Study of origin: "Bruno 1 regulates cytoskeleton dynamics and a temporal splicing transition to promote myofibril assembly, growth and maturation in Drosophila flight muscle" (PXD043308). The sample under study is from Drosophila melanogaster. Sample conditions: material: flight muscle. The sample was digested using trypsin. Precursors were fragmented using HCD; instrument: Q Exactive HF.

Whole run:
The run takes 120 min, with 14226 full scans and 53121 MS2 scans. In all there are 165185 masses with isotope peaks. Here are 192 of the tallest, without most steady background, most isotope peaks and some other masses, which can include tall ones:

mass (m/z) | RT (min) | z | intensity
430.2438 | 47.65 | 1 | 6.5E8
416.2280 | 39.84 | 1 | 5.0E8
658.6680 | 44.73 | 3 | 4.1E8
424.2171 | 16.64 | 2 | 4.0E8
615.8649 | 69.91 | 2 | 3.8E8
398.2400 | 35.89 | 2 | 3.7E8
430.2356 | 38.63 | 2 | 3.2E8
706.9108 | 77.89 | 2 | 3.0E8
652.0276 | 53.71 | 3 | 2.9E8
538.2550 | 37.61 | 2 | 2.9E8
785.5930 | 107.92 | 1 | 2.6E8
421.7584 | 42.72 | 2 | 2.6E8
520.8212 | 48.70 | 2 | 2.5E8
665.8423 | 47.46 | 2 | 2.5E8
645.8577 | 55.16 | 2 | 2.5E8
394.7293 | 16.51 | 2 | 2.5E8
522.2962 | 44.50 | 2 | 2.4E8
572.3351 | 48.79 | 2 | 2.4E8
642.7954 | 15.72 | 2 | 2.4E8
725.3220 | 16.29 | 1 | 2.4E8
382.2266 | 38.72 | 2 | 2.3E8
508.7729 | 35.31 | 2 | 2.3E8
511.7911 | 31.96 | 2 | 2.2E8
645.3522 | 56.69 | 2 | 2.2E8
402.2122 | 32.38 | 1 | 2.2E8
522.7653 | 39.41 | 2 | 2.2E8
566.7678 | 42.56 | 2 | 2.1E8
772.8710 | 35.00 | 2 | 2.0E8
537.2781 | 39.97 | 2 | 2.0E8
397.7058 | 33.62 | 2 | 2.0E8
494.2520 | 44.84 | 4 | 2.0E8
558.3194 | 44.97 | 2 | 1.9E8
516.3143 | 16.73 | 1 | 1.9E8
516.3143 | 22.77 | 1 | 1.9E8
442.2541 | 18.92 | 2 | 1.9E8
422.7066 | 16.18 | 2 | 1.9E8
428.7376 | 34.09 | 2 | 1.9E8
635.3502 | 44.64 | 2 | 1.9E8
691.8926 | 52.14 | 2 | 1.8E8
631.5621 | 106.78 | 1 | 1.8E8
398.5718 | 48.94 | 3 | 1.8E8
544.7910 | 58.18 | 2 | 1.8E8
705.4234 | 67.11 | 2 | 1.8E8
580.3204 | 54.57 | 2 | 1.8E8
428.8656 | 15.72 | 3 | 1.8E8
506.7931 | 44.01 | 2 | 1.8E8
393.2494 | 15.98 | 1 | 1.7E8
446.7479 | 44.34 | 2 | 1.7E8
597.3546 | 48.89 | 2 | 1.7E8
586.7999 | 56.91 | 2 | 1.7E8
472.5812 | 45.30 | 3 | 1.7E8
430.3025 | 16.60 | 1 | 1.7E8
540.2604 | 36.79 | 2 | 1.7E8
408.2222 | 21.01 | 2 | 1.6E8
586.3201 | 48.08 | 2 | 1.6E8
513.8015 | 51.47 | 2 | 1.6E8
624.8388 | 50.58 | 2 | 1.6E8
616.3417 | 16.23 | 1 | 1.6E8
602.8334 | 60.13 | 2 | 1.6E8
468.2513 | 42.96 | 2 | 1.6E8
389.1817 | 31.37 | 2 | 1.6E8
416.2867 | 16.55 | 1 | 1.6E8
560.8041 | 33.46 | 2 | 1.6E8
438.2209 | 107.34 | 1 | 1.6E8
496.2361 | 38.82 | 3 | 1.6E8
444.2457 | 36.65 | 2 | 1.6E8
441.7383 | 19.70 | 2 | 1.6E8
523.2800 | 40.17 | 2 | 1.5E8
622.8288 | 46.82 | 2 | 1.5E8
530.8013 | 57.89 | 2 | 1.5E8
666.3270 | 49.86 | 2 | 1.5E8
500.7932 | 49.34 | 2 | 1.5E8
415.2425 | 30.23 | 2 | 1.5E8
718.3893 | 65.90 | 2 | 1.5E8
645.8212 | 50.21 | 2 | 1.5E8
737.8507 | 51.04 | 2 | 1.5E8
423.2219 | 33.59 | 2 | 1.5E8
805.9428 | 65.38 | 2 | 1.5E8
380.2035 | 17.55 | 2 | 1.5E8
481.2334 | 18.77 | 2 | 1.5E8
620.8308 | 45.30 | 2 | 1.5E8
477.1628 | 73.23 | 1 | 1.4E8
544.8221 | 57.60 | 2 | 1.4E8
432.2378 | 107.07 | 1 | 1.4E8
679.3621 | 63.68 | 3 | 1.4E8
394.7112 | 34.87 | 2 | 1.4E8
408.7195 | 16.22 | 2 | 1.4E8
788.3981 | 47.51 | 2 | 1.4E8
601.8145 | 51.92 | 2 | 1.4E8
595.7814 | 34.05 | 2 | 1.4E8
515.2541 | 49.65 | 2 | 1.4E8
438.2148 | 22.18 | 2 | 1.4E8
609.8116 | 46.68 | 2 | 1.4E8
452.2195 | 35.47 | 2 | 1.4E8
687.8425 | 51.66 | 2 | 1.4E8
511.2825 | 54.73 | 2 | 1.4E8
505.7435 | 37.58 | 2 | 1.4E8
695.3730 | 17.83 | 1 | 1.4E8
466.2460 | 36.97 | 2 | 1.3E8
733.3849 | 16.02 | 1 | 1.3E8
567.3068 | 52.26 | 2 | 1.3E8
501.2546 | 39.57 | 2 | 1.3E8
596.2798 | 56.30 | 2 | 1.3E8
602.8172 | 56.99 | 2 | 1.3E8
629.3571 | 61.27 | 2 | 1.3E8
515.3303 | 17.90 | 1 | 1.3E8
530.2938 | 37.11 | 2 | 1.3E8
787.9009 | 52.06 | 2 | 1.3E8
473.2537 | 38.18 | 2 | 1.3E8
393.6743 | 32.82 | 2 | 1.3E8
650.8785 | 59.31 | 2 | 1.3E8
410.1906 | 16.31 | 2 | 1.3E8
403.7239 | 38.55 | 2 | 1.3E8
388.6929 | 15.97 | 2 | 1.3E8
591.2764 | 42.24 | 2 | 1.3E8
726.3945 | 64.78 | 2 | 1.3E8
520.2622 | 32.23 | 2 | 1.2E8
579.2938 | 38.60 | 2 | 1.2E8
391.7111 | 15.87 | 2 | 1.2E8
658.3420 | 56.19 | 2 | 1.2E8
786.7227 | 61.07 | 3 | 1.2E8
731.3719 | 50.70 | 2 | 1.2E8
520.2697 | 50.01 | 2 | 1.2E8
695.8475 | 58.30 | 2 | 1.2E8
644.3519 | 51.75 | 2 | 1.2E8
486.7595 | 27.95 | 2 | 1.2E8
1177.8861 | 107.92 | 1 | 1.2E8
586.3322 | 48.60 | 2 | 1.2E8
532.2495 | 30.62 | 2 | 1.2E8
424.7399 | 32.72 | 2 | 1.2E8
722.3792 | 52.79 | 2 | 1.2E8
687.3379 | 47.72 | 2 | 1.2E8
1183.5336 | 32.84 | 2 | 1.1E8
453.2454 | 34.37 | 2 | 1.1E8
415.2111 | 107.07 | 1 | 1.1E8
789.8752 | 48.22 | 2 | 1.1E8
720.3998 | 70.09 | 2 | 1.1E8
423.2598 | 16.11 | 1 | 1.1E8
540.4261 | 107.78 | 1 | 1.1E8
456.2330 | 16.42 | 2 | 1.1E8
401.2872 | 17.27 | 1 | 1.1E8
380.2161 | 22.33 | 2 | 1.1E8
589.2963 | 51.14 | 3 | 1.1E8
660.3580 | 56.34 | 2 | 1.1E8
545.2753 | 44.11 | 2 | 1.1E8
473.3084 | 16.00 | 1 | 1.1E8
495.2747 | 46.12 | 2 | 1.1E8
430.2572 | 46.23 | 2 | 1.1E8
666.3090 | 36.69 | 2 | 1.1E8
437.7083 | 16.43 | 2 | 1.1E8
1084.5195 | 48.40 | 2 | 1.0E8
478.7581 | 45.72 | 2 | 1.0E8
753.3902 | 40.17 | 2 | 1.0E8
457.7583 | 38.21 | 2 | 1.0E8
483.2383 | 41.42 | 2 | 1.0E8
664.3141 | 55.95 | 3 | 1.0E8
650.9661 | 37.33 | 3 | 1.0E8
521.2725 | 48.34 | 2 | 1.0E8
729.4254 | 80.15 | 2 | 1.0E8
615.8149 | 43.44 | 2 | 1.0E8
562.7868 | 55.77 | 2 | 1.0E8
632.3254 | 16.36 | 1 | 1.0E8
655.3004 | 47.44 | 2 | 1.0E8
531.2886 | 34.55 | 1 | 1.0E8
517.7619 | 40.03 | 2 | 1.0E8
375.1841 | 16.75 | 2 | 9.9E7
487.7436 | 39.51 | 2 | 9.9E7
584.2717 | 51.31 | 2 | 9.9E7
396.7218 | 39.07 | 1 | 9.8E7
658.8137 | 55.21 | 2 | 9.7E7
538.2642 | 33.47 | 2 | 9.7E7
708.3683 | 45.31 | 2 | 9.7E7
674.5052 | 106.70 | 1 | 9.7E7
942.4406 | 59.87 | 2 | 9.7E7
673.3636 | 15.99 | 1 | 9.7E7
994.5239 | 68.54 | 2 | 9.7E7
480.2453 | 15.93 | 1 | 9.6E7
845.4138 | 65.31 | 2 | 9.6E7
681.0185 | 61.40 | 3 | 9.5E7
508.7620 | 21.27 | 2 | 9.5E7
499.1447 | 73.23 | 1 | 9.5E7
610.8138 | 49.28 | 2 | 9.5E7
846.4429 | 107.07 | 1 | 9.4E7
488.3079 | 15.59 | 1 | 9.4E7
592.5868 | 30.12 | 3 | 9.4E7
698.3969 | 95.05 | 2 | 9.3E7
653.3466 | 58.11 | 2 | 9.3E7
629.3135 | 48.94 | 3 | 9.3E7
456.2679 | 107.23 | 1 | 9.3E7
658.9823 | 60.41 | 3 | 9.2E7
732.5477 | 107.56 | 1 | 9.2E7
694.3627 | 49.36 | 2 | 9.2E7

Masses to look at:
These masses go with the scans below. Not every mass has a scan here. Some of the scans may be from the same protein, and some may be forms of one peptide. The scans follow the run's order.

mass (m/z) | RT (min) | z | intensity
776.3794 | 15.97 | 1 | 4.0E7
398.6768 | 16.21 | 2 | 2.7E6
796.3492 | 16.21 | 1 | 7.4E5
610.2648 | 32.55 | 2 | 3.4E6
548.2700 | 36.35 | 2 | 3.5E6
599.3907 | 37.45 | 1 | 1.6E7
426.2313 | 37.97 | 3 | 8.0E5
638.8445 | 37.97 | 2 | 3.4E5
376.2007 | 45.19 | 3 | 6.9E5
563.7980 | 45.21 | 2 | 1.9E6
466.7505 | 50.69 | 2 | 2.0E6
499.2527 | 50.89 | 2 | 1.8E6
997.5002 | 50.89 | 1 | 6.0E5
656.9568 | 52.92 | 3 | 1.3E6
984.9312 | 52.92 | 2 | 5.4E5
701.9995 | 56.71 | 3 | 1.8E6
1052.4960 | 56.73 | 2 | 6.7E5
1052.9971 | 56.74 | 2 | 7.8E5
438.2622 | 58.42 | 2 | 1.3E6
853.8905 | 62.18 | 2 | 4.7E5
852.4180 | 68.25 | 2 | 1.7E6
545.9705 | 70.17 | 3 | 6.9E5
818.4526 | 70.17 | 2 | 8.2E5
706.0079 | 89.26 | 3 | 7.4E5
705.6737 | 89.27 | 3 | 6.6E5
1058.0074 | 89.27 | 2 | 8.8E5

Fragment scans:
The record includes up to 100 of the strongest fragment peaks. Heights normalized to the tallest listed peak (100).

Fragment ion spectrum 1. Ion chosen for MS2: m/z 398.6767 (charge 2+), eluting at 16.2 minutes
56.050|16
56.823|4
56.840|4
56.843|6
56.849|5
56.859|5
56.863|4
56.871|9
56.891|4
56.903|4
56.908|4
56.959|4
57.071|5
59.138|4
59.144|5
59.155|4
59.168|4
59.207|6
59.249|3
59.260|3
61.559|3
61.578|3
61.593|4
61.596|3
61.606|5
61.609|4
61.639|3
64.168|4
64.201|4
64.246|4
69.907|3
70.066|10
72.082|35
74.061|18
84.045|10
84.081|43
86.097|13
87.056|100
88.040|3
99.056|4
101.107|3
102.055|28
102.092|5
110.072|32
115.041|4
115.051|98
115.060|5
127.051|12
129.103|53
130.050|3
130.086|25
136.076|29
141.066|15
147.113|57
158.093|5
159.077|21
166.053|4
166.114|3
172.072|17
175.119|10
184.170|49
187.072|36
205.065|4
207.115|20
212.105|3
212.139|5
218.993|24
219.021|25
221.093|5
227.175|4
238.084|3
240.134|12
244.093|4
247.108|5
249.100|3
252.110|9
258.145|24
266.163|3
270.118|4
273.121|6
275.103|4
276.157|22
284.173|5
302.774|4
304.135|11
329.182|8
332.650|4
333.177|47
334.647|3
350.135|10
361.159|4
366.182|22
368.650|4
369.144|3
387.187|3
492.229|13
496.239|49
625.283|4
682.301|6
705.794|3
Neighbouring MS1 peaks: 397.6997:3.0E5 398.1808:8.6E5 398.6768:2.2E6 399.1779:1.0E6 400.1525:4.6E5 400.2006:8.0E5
First choice: GGGEYGEK
Estimated confidence: 0.99
Source protein: Prolyl endopeptidase (Dmel\CG5355, Q9VKW5)
Labelled peaks: {"84.045": "Imm-E-H2O", "84.081": "Imm-K-NH3", "87.056": "a2", "101.107": "Imm-K", "102.055": "Imm-E", "115.051": "b2", "129.103": "y1-H2O", "130.086": "y1-NH3", "136.076": "Imm-Y", "147.113": "y1", "172.072": "b3", "244.093": "internal GGE", "258.145": "y2-H2O", "276.157": "y2", "304.135": "y5-H2O++", "332.650": "y6-H2O++", "333.177": "y3", "350.135": "internal GEY", "361.159": "y7-H2O++", "496.239": "y4", "625.283": "y5", "682.301": "y6"}

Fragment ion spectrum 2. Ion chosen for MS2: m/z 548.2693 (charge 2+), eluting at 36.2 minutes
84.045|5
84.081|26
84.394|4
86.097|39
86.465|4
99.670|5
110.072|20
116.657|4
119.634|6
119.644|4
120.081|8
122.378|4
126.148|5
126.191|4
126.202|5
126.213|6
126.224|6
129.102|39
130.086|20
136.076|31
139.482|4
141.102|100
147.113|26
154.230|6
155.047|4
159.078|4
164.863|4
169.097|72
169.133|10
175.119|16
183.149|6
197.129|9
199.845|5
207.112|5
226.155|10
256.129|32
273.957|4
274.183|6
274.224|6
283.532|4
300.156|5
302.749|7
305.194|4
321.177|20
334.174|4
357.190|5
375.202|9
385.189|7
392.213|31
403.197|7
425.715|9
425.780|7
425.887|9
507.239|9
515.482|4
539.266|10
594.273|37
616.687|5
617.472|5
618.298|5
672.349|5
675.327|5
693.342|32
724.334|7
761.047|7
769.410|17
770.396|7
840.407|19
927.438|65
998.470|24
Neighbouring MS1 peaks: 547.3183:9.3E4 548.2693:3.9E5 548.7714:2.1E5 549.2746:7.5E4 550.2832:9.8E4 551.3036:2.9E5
First choice: PASFVSDASSK
Estimated confidence: 0.90
Runners-up: APSFRC[+57.0215]TEK 0.05
Source protein: Eukaryotic translation initiation factor 2 subunit 3 (eIF2gamma, Q24208)
Labelled peaks for the first candidate: {"84.081": "Imm-K-NH3", "120.081": "Imm-F", "129.102": "y1-H2O", "130.086": "y1-NH3", "141.102": "a2", "147.113": "y1", "159.078": "internal AS", "169.097": "b2", "256.129": "b3", "321.177": "y3", "334.174": "internal SFV", "375.202": "a4", "385.189": "b4-H2O", "392.213": "y4", "403.197": "b4", "507.239": "y5", "539.266": "prec-H2O++", "594.273": "y6", "675.327": "y7-H2O", "693.342": "y7", "840.407": "y8", "927.438": "y9", "998.470": "y10"}

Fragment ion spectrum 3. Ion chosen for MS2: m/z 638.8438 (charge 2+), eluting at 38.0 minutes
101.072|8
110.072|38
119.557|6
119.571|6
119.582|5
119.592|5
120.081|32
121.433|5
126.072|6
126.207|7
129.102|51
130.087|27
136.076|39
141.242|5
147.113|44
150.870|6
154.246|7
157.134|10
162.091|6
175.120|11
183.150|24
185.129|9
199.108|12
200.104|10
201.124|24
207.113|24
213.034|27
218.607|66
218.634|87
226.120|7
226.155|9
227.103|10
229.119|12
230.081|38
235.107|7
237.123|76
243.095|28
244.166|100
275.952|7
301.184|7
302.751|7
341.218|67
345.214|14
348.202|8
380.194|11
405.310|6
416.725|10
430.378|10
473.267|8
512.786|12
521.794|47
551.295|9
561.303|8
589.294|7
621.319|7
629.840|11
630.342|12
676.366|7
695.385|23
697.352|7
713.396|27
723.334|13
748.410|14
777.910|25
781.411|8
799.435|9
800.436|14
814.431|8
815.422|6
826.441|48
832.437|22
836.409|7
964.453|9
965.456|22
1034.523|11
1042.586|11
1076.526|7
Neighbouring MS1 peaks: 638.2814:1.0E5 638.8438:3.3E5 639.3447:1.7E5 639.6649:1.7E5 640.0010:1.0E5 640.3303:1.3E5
First choice: FSPLHNVHTPK
Estimated confidence: 0.99
Source protein: Prolyl endopeptidase (Dmel\CG5355, Q9VKW5)
Labelled peaks: {"110.072": "Imm-H", "120.081": "Imm-F", "129.102": "y1-H2O", "130.087": "y1-NH3", "147.113": "y1", "207.113": "a2", "226.155": "y2-H2O", "235.107": "b2", "244.166": "y2", "345.214": "y3", "348.202": "internal PLH", "416.725": "y7++", "473.267": "y8++", "512.786": "y9-H2O++", "521.794": "y9++", "629.840": "prec-H2O++", "630.342": "prec-H2O++ isotope", "695.385": "y6", "814.431": "y7-H2O", "815.422": "y7-NH3", "832.437": "y7", "1042.586": "y9"}

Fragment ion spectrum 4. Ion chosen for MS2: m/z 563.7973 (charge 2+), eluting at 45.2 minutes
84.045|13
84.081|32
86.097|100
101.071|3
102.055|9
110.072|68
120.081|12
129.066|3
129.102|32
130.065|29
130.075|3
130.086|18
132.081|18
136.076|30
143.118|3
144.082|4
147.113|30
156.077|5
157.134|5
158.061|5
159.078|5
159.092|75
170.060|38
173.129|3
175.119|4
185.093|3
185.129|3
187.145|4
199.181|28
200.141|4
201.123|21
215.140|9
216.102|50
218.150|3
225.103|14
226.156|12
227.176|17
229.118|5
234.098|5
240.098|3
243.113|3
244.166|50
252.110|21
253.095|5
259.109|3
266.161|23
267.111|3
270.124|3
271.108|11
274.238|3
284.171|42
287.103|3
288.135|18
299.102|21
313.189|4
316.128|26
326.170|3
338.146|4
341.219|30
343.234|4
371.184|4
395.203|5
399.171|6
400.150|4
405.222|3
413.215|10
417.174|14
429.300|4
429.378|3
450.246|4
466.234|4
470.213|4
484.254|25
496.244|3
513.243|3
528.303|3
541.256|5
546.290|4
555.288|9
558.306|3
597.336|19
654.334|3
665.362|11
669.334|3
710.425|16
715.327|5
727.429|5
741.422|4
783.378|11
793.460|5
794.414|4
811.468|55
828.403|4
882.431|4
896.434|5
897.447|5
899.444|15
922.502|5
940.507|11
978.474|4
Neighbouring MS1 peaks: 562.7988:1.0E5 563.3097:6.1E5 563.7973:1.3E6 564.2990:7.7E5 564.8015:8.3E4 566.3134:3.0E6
First choice: WETLIAEHK
Estimated confidence: 0.99
Source protein: Prolyl endopeptidase (Dmel\CG5355, Q9VKW5)
Labelled peaks: {"84.045": "Imm-E-H2O", "84.081": "Imm-K-NH3", "86.097": "Imm-L/I", "102.055": "Imm-E", "110.072": "Imm-H", "129.102": "y1-H2O", "130.086": "y1-NH3", "147.113": "y1", "157.134": "internal IA-CO", "159.092": "Imm-W", "185.129": "internal IA", "187.145": "internal TL-CO", "199.181": "internal LI-CO", "215.140": "internal TL", "227.176": "internal LI", "266.161": "y2-H2O", "267.111": "internal EH", "284.171": "y2", "288.135": "a2", "316.128": "b2", "338.146": "internal AEH", "395.203": "y3-H2O", "399.171": "b3-H2O", "413.215": "y3", "417.174": "b3", "466.234": "y4-H2O", "484.254": "y4", "555.288": "prec-NH3++", "597.336": "y5", "710.425": "y6", "793.460": "y7-H2O", "811.468": "y7", "922.502": "y8-H2O", "940.507": "y8"}

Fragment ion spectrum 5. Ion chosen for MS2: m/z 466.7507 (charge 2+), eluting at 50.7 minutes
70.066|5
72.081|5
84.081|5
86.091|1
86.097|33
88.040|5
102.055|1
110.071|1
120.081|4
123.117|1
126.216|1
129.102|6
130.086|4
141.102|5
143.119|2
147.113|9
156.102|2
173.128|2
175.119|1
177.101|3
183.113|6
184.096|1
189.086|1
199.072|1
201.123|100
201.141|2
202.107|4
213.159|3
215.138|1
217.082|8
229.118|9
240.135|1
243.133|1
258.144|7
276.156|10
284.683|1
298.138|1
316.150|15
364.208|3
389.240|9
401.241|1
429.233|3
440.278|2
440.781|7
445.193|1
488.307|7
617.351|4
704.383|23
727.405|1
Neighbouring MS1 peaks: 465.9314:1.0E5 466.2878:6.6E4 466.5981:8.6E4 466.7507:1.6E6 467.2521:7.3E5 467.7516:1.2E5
First choice: DLSEVLEK
Estimated confidence: 0.99
Source protein: Prolyl endopeptidase (Dmel\CG5355, Q9VKW5)
Labelled peaks: {"72.081": "Imm-V", "84.081": "Imm-K-NH3", "86.097": "Imm-L/I", "88.040": "a1", "102.055": "Imm-E", "129.102": "y1-H2O", "130.086": "y1-NH3", "147.113": "y1", "189.086": "internal SE-CO", "199.072": "internal SE-H2O", "201.123": "a2", "213.159": "internal VL", "215.138": "internal LE-CO", "217.082": "internal SE", "229.118": "b2", "243.133": "internal LE", "258.144": "y2-H2O", "276.156": "y2", "298.138": "b3-H2O", "316.150": "b3", "389.240": "y3", "429.233": "internal LSEV", "445.193": "b4", "488.307": "y4", "617.351": "y5", "704.383": "y6"}

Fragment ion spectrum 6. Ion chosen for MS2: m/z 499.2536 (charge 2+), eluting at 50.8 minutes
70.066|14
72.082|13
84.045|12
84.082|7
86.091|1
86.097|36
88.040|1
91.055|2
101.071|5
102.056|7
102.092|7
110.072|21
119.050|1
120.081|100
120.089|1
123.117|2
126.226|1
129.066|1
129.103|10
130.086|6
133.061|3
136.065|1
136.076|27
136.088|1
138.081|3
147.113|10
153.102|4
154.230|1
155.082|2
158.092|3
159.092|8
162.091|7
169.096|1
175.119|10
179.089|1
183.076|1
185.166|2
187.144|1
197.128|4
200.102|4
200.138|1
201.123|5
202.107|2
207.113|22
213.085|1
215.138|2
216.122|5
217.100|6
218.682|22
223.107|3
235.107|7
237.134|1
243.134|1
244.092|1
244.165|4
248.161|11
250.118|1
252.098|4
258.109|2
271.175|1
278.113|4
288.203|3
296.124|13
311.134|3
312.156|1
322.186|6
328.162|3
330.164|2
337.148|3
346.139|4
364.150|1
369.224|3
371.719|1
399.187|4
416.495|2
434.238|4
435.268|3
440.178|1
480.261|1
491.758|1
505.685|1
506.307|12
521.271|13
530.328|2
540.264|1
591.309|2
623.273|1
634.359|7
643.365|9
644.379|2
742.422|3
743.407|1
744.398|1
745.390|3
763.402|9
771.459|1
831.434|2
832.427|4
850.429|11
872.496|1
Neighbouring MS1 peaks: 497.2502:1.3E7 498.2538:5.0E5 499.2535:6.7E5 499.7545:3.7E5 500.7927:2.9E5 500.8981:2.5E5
First choice: FSEISWTK
Estimated confidence: 0.99
Source protein: Prolyl endopeptidase (Dmel\CG5355, Q9VKW5)
Labelled peaks: {"84.045": "Imm-E-H2O", "84.082": "Imm-K-NH3", "86.097": "Imm-L/I", "102.056": "Imm-E", "120.081": "Imm-F", "129.103": "y1-H2O", "130.086": "y1-NH3", "147.113": "y1", "159.092": "Imm-W", "201.123": "internal IS", "207.113": "a2", "215.138": "internal EI-CO", "217.100": "b2-H2O", "235.107": "b2", "243.134": "internal EI", "248.161": "y2", "312.156": "internal SEI-H2O", "330.164": "internal SEI", "346.139": "b3-H2O", "364.150": "b3", "434.238": "y3", "521.271": "y4", "634.359": "y5", "745.390": "y6-H2O", "763.402": "y6", "832.427": "y7-H2O", "850.429": "y7"}

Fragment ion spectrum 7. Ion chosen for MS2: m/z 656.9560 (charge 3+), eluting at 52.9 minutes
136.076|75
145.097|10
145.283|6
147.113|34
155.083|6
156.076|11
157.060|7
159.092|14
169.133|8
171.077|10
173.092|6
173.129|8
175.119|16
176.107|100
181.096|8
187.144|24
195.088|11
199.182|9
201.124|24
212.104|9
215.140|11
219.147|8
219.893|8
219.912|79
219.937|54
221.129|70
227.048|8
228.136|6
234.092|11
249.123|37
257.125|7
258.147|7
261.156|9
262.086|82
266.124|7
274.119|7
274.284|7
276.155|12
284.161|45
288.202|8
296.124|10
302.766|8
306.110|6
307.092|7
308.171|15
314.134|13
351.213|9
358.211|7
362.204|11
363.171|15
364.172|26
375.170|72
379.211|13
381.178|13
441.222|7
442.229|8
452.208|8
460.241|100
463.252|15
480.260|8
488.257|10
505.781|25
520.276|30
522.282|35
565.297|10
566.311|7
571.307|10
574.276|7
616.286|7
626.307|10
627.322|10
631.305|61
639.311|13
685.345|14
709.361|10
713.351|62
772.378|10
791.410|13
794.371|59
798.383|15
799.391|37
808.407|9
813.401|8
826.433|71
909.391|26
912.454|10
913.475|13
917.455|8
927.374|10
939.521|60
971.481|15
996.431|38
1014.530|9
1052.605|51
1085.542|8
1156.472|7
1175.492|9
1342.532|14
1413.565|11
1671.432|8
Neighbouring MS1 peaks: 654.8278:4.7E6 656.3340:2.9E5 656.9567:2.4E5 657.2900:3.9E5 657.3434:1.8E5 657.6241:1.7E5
First choice: FTIGHAWC[+57.0215]SDYGNPSEK
Estimated confidence: 0.99
Source protein: Prolyl endopeptidase (Dmel\CG5355, Q9VKW5)
Labelled peaks: {"136.076": "Imm-Y", "147.113": "y1", "159.092": "Imm-W", "173.092": "y3-H2O++", "221.129": "a2", "249.123": "b2", "258.147": "y2-H2O", "266.124": "internal GHA", "276.155": "y2", "296.124": "internal PSE-H2O", "308.171": "internal IGH", "314.134": "internal PSE", "362.204": "b3", "442.229": "y4-H2O", "460.241": "y4", "574.276": "y5", "627.322": "b6", "631.305": "y6", "794.371": "y7", "813.401": "b7", "909.391": "y8", "996.431": "y9", "1156.472": "y10", "1175.492": "b10", "1342.532": "y11", "1413.565": "y12"}

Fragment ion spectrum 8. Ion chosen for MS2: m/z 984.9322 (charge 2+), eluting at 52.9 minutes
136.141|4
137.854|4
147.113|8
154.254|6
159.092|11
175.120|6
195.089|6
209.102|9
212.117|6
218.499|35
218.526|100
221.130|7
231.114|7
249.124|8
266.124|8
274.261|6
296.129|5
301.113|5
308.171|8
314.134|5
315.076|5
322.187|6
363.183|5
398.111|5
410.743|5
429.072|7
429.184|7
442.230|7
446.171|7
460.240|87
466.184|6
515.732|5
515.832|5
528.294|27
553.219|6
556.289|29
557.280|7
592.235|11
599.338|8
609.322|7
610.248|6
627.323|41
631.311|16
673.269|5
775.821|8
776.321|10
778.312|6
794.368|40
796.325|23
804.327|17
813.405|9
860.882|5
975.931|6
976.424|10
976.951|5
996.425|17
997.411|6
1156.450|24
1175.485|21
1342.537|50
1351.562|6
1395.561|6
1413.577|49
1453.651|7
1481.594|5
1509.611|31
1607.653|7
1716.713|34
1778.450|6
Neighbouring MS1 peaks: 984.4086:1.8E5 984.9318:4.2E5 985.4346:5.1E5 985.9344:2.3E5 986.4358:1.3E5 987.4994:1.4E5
Same neutral mass as scan 7, at another charge and at about the same time. Recurring here: that scan's y1, y4, y6, y7, y9, y10, y11 and y12.
First choice: FTIGHAWC[+57.0215]SDYGNPSEK
Estimated confidence: 0.99
Source protein: Prolyl endopeptidase (Dmel\CG5355, Q9VKW5)
Labelled peaks: {"147.113": "y1", "159.092": "Imm-W", "195.089": "internal GH", "209.102": "internal HA", "221.130": "a2", "231.114": "b2-H2O", "249.124": "b2", "266.124": "internal GHA", "308.171": "internal IGH", "314.134": "internal PSE", "363.183": "y3", "442.230": "y4-H2O", "460.240": "y4", "528.294": "a5", "556.289": "b5", "609.322": "b6-H2O", "627.323": "b6", "631.311": "y6", "775.821": "y13++", "776.321": "y13++ isotope", "794.368": "y7", "804.327": "y14++", "813.405": "b7", "860.882": "y15++", "975.931": "prec-H2O++", "976.424": "prec-NH3++", "996.425": "y9", "1156.450": "y10", "1175.485": "b10", "1342.537": "y11", "1395.561": "b12", "1413.577": "y12", "1509.611": "b13", "1607.653": "y14"}

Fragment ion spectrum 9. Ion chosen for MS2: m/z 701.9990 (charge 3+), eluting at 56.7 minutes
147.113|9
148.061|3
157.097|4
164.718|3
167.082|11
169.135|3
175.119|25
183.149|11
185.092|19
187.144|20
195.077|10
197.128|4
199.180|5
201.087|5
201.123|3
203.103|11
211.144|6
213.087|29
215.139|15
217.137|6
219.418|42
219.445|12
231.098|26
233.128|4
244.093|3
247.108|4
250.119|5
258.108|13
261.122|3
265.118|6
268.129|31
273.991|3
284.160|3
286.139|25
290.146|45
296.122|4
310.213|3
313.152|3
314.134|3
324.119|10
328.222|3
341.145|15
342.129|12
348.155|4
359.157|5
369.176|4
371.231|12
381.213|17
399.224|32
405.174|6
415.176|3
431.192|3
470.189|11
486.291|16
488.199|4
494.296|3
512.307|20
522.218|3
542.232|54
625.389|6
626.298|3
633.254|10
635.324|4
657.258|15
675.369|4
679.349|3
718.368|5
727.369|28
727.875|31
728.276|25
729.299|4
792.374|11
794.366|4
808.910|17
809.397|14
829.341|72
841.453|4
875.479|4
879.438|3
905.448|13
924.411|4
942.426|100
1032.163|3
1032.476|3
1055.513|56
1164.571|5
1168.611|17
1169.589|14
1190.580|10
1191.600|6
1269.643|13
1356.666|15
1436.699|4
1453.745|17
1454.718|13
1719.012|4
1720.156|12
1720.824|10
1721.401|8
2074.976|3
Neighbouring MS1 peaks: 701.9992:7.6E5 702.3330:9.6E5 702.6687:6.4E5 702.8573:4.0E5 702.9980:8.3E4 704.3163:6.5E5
First choice: GAETEYPSTLILTADHDDR
Estimated confidence: 0.99
Source protein: Prolyl endopeptidase (Dmel\CG5355, Q9VKW5)
Labelled peaks: {"157.097": "internal PS-CO", "167.082": "internal PS-H2O", "175.119": "y1", "185.092": "internal PS", "187.144": "internal TL-CO", "197.128": "internal TL-H2O", "201.087": "internal AE", "203.103": "internal ET-CO", "213.087": "internal ET-H2O", "215.139": "internal TL", "231.098": "internal ET", "233.128": "internal YP-CO", "258.108": "b3", "261.122": "internal YP", "268.129": "internal PST-H2O", "286.139": "internal PST", "290.146": "y2", "310.213": "internal TLI-H2O", "328.222": "internal TLI", "341.145": "b4-H2O", "348.155": "internal YPS", "359.157": "b4", "399.224": "internal PSTL", "405.174": "y3", "415.176": "y7++", "470.189": "b5-H2O", "488.199": "b5", "512.307": "internal PSTLI", "542.232": "y4", "625.389": "internal PSTLIL", "633.254": "b6-H2O", "635.324": "y11++", "657.258": "y5", "718.368": "y13-H2O++", "727.369": "y13++", "727.875": "y13++ isotope", "808.910": "y14++", "829.341": "y7", "924.411": "y8-H2O", "942.426": "y8", "1055.513": "y9", "1168.611": "y10", "1269.643": "y11", "1356.666": "y12", "1436.699": "y13-NH3", "1453.745": "y13"}

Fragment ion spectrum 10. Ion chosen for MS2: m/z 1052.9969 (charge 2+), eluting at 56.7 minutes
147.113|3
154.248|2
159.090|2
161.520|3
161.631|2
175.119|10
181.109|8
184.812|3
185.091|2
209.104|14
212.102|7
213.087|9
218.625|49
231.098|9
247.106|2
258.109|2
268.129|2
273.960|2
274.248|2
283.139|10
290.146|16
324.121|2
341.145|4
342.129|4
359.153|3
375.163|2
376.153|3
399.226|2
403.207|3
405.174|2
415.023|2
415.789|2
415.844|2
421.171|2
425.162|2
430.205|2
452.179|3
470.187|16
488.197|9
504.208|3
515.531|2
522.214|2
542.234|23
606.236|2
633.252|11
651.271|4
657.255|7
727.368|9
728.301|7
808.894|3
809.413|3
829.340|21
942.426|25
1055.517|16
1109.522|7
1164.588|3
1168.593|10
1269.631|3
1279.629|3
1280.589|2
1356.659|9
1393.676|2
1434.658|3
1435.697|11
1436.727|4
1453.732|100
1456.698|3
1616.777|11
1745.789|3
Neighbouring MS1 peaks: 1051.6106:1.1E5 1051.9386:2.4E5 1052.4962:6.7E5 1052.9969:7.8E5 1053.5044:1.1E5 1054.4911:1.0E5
First choice: GAETEYPSTLILTADHDDR as its M+1 isotope
Estimated confidence: 0.99
Source protein: Prolyl endopeptidase (Dmel\CG5355, Q9VKW5)
Labelled peaks: {"175.119": "y1", "185.091": "internal PS", "213.087": "internal ET-H2O", "231.098": "internal ET", "258.109": "b3", "290.146": "y2", "341.145": "b4-H2O", "359.153": "b4", "399.226": "internal PSTL", "405.174": "y3", "470.187": "b5-H2O", "488.197": "b5", "542.234": "y4", "633.252": "b6-H2O", "651.271": "b6", "657.255": "y5", "727.368": "y13++", "728.301": "y6", "808.894": "y14++", "829.340": "y7", "942.426": "y8", "1055.517": "y9", "1168.593": "y10", "1269.631": "y11", "1356.659": "y12", "1435.697": "y13-H2O", "1436.727": "y13-NH3", "1453.732": "y13", "1616.777": "y14"}

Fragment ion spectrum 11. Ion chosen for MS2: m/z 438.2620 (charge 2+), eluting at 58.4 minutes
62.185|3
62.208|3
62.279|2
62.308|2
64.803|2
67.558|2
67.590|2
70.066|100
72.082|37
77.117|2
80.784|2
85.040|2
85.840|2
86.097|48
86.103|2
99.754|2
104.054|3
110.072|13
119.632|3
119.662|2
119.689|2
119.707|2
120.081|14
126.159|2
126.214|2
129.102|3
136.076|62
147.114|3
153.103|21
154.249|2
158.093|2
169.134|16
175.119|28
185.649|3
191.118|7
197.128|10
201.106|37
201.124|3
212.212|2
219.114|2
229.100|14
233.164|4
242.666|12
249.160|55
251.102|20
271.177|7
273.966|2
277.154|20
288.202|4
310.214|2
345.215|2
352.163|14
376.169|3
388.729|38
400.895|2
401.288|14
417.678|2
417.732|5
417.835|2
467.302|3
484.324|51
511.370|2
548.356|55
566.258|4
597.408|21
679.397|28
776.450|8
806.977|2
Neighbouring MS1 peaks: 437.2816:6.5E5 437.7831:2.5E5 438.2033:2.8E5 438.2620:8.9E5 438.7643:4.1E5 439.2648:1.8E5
First choice: VPMFIIR
Estimated confidence: 0.99
Source protein: Prolyl endopeptidase (Dmel\CG5355, Q9VKW5)
Labelled peaks: {"70.066": "Imm-P", "72.082": "Imm-V", "86.097": "Imm-L/I", "104.054": "Imm-M", "120.081": "Imm-F", "158.093": "y1-NH3", "169.134": "a2", "175.119": "y1", "197.128": "b2", "201.106": "internal PM-CO", "229.100": "internal PM", "271.177": "y2-NH3", "288.202": "y2", "376.169": "internal PMF", "388.729": "y6++", "401.288": "y3", "548.356": "y4", "679.397": "y5", "776.450": "y6"}

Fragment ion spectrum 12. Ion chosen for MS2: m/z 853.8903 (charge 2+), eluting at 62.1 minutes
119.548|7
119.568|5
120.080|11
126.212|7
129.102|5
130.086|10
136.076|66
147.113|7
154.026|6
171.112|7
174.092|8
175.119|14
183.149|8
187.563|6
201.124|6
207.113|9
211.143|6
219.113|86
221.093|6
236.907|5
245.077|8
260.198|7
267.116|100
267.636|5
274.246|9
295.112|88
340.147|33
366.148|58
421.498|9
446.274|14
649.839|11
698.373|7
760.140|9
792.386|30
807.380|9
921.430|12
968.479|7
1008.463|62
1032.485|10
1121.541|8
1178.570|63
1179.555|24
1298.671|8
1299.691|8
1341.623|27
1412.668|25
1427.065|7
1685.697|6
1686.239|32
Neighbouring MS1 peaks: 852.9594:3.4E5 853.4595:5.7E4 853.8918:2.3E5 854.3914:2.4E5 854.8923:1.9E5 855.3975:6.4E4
First choice: YMAYGLSESGSDWIK
Estimated confidence: 0.99
Source protein: Prolyl endopeptidase (Dmel\CG5355, Q9VKW5)
Labelled peaks: {"129.102": "y1-H2O", "130.086": "y1-NH3", "136.076": "Imm-Y", "147.113": "y1", "171.112": "internal GL", "201.124": "internal LS", "221.093": "internal YG", "260.198": "y2", "267.116": "a2", "295.112": "b2", "366.148": "b3", "446.274": "y3", "792.386": "y7", "921.430": "y8", "1008.463": "y9", "1121.541": "y10", "1178.570": "y11", "1341.623": "y12", "1412.668": "y13"}

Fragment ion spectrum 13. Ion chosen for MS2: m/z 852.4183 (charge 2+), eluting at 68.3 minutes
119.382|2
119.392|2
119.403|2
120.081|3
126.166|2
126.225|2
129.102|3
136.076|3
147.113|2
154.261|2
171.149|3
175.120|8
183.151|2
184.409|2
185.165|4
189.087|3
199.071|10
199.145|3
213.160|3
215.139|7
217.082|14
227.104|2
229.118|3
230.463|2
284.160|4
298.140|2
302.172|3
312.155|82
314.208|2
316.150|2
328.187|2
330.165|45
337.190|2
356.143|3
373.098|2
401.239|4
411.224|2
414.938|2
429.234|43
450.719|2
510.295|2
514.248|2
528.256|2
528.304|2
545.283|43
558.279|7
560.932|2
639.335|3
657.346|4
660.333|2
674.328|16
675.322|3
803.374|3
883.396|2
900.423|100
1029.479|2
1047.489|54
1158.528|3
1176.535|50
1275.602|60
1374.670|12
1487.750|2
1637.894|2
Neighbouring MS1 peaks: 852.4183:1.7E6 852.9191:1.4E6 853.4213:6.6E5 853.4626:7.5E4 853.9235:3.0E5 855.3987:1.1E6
First choice: DTLVVEFPEEPSWR
Estimated confidence: 0.99
Source protein: Prolyl endopeptidase (Dmel\CG5355, Q9VKW5)
Labelled peaks: {"120.081": "Imm-F", "171.149": "internal VV-CO", "175.120": "y1", "185.165": "internal LV-CO", "189.087": "a2", "199.071": "b2-H2O", "199.145": "internal VV", "213.160": "internal LV", "215.139": "internal TL", "217.082": "b2", "227.104": "internal PE", "229.118": "internal VE", "302.172": "a3", "312.155": "b3-H2O", "314.208": "internal TLV", "328.187": "internal VVE", "330.165": "b3", "356.143": "internal PEE", "401.239": "a4", "411.224": "b4-H2O", "429.234": "b4", "450.719": "y7++", "510.295": "b5-H2O", "528.256": "y4-NH3", "528.304": "b5", "545.283": "y4", "639.335": "b6-H2O", "657.346": "b6", "674.328": "y5", "803.374": "y6", "883.396": "y7-NH3", "900.423": "y7", "1029.479": "y8-H2O", "1047.489": "y8", "1158.528": "y9-H2O", "1176.535": "y9", "1275.602": "y10", "1374.670": "y11", "1487.750": "y12"}

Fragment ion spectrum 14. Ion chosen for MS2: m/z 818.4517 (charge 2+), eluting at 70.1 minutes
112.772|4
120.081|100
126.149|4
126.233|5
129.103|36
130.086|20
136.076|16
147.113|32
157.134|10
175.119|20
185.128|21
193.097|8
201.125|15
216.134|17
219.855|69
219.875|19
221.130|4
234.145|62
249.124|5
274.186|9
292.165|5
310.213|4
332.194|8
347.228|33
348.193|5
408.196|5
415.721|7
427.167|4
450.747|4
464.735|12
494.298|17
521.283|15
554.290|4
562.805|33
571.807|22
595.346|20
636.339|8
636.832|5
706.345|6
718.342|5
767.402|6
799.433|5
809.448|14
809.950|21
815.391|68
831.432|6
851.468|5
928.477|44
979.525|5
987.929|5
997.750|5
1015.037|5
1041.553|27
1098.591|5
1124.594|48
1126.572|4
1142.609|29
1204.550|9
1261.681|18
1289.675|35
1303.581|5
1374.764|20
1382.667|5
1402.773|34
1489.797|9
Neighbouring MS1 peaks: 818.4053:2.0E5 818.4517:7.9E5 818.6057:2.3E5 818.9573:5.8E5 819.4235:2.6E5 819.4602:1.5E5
First choice: RIEEATDILTFLSK
Estimated confidence: 0.99
Source protein: Prolyl endopeptidase (Dmel\CG5355, Q9VKW5)
Labelled peaks: {"120.081": "Imm-F", "129.103": "y1-H2O", "130.086": "y1-NH3", "147.113": "y1", "201.125": "internal LS", "216.134": "y2-H2O", "221.130": "internal TF-CO", "234.145": "y2", "249.124": "internal TF", "347.228": "y3", "348.193": "internal FLS", "408.196": "b7++", "464.735": "b8++", "494.298": "y4", "521.283": "b9++", "562.805": "b10-H2O++", "571.807": "b10++", "595.346": "y5", "636.339": "b11-H2O++", "636.832": "b11-NH3++", "809.448": "prec-H2O++", "809.950": "prec-NH3++", "815.391": "b7", "928.477": "b8", "1041.553": "b9", "1124.594": "b10-H2O", "1142.609": "b10", "1261.681": "a11", "1289.675": "b11", "1374.764": "a12", "1402.773": "b12", "1489.797": "b13"}

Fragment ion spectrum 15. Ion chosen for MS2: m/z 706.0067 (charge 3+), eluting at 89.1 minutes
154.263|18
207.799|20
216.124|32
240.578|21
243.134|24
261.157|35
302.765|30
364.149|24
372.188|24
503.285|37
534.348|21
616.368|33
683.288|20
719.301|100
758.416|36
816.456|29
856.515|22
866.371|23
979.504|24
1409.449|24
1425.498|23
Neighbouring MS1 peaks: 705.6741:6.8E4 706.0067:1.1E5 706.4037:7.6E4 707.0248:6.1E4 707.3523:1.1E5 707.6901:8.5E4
First choice: QNVFDDFQAAAEYLIENK as its M+1 isotope
Estimated confidence: 0.90
Source protein: Prolyl endopeptidase (Dmel\CG5355, Q9VKW5)
Labelled peaks: {"243.134": "internal IE", "261.157": "y2", "364.149": "internal AEY", "372.188": "y3-H2O", "503.285": "y4", "616.368": "y5", "719.301": "b6", "866.371": "b7", "979.504": "y8"}

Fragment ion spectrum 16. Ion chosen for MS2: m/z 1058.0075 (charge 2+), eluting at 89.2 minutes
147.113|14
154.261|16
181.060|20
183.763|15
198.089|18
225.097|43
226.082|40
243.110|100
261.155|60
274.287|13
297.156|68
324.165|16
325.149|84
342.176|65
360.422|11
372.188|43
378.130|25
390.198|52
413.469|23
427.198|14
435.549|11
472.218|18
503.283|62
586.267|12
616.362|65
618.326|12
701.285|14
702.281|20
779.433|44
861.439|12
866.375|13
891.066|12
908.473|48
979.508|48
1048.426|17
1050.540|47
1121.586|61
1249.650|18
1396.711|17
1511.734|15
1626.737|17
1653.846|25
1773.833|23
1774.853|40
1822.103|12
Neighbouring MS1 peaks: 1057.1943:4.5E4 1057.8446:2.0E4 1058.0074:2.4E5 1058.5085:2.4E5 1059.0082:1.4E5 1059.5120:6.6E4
First choice: QNVFDDFQAAAEYLIENK
Estimated confidence: 0.99
Source protein: Prolyl endopeptidase (Dmel\CG5355, Q9VKW5)
Labelled peaks: {"147.113": "y1", "225.097": "b2-H2O", "226.082": "b2-NH3", "243.110": "b2", "261.155": "y2", "324.165": "b3-H2O", "325.149": "b3-NH3", "342.176": "b3", "372.188": "y3-H2O", "378.130": "internal FDD", "390.198": "y3", "472.218": "b4-NH3", "503.283": "y4", "586.267": "b5-H2O", "616.362": "y5", "701.285": "b6-H2O", "702.281": "b6-NH3", "779.433": "y6", "866.375": "b7", "908.473": "y7", "979.508": "y8", "1048.426": "b9-NH3", "1050.540": "y9", "1121.586": "y10", "1249.650": "y11", "1396.711": "y12", "1511.734": "y13", "1773.833": "y15"}

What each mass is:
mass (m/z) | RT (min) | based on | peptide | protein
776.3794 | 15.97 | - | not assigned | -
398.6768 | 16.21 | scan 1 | GGGEYGEK | Prolyl endopeptidase (Q9VKW5)
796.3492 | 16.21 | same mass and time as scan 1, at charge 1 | GGGEYGEK | Prolyl endopeptidase (Q9VKW5)
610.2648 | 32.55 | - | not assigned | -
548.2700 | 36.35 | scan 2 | PASFVSDASSK | eIF2gamma
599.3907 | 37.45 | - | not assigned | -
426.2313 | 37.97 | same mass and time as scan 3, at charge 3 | FSPLHNVHTPK | Prolyl endopeptidase (Q9VKW5)
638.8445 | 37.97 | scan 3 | FSPLHNVHTPK | Prolyl endopeptidase (Q9VKW5)
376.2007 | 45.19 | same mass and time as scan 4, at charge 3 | WETLIAEHK | Prolyl endopeptidase (Q9VKW5)
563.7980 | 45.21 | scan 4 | WETLIAEHK | Prolyl endopeptidase (Q9VKW5)
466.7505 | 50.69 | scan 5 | DLSEVLEK | Prolyl endopeptidase (Q9VKW5)
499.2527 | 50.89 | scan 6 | FSEISWTK | Prolyl endopeptidase (Q9VKW5)
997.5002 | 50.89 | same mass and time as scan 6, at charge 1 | FSEISWTK | Prolyl endopeptidase (Q9VKW5)
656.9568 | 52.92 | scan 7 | FTIGHAWC[+57.0215]SDYGNPSEK | Prolyl endopeptidase (Q9VKW5)
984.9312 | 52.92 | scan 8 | FTIGHAWC[+57.0215]SDYGNPSEK | Prolyl endopeptidase (Q9VKW5)
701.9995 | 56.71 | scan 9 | GAETEYPSTLILTADHDDR | Prolyl endopeptidase (Q9VKW5)
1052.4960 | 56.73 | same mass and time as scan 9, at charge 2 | GAETEYPSTLILTADHDDR | Prolyl endopeptidase (Q9VKW5)
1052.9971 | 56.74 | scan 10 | GAETEYPSTLILTADHDDR as its M+1 isotope | Prolyl endopeptidase (Q9VKW5)
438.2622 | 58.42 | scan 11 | VPMFIIR | Prolyl endopeptidase (Q9VKW5)
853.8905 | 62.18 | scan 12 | YMAYGLSESGSDWIK | Prolyl endopeptidase (Q9VKW5)
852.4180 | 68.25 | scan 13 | DTLVVEFPEEPSWR | Prolyl endopeptidase (Q9VKW5)
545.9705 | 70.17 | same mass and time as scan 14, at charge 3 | RIEEATDILTFLSK | Prolyl endopeptidase (Q9VKW5)
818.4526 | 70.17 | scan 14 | RIEEATDILTFLSK | Prolyl endopeptidase (Q9VKW5)
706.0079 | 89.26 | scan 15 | QNVFDDFQAAAEYLIENK as its M+1 isotope | Prolyl endopeptidase (Q9VKW5)
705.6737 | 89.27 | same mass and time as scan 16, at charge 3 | QNVFDDFQAAAEYLIENK | Prolyl endopeptidase (Q9VKW5)
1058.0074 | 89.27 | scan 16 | QNVFDDFQAAAEYLIENK | Prolyl endopeptidase (Q9VKW5)

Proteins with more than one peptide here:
- Scans 1, 3, 4, 5, 6, 7, 8, 9, 10, 11, 12, 13, 14, 15 and 16: 12 peptides of Prolyl endopeptidase (Dmel\CG5355, Q9VKW5). These scans cover residues 184-198, 209-216, 219-226, 268-281, 370-378, 496-502, 551-558, 569-586, 634-650, 659-688 and 734-747 of its 756 residues.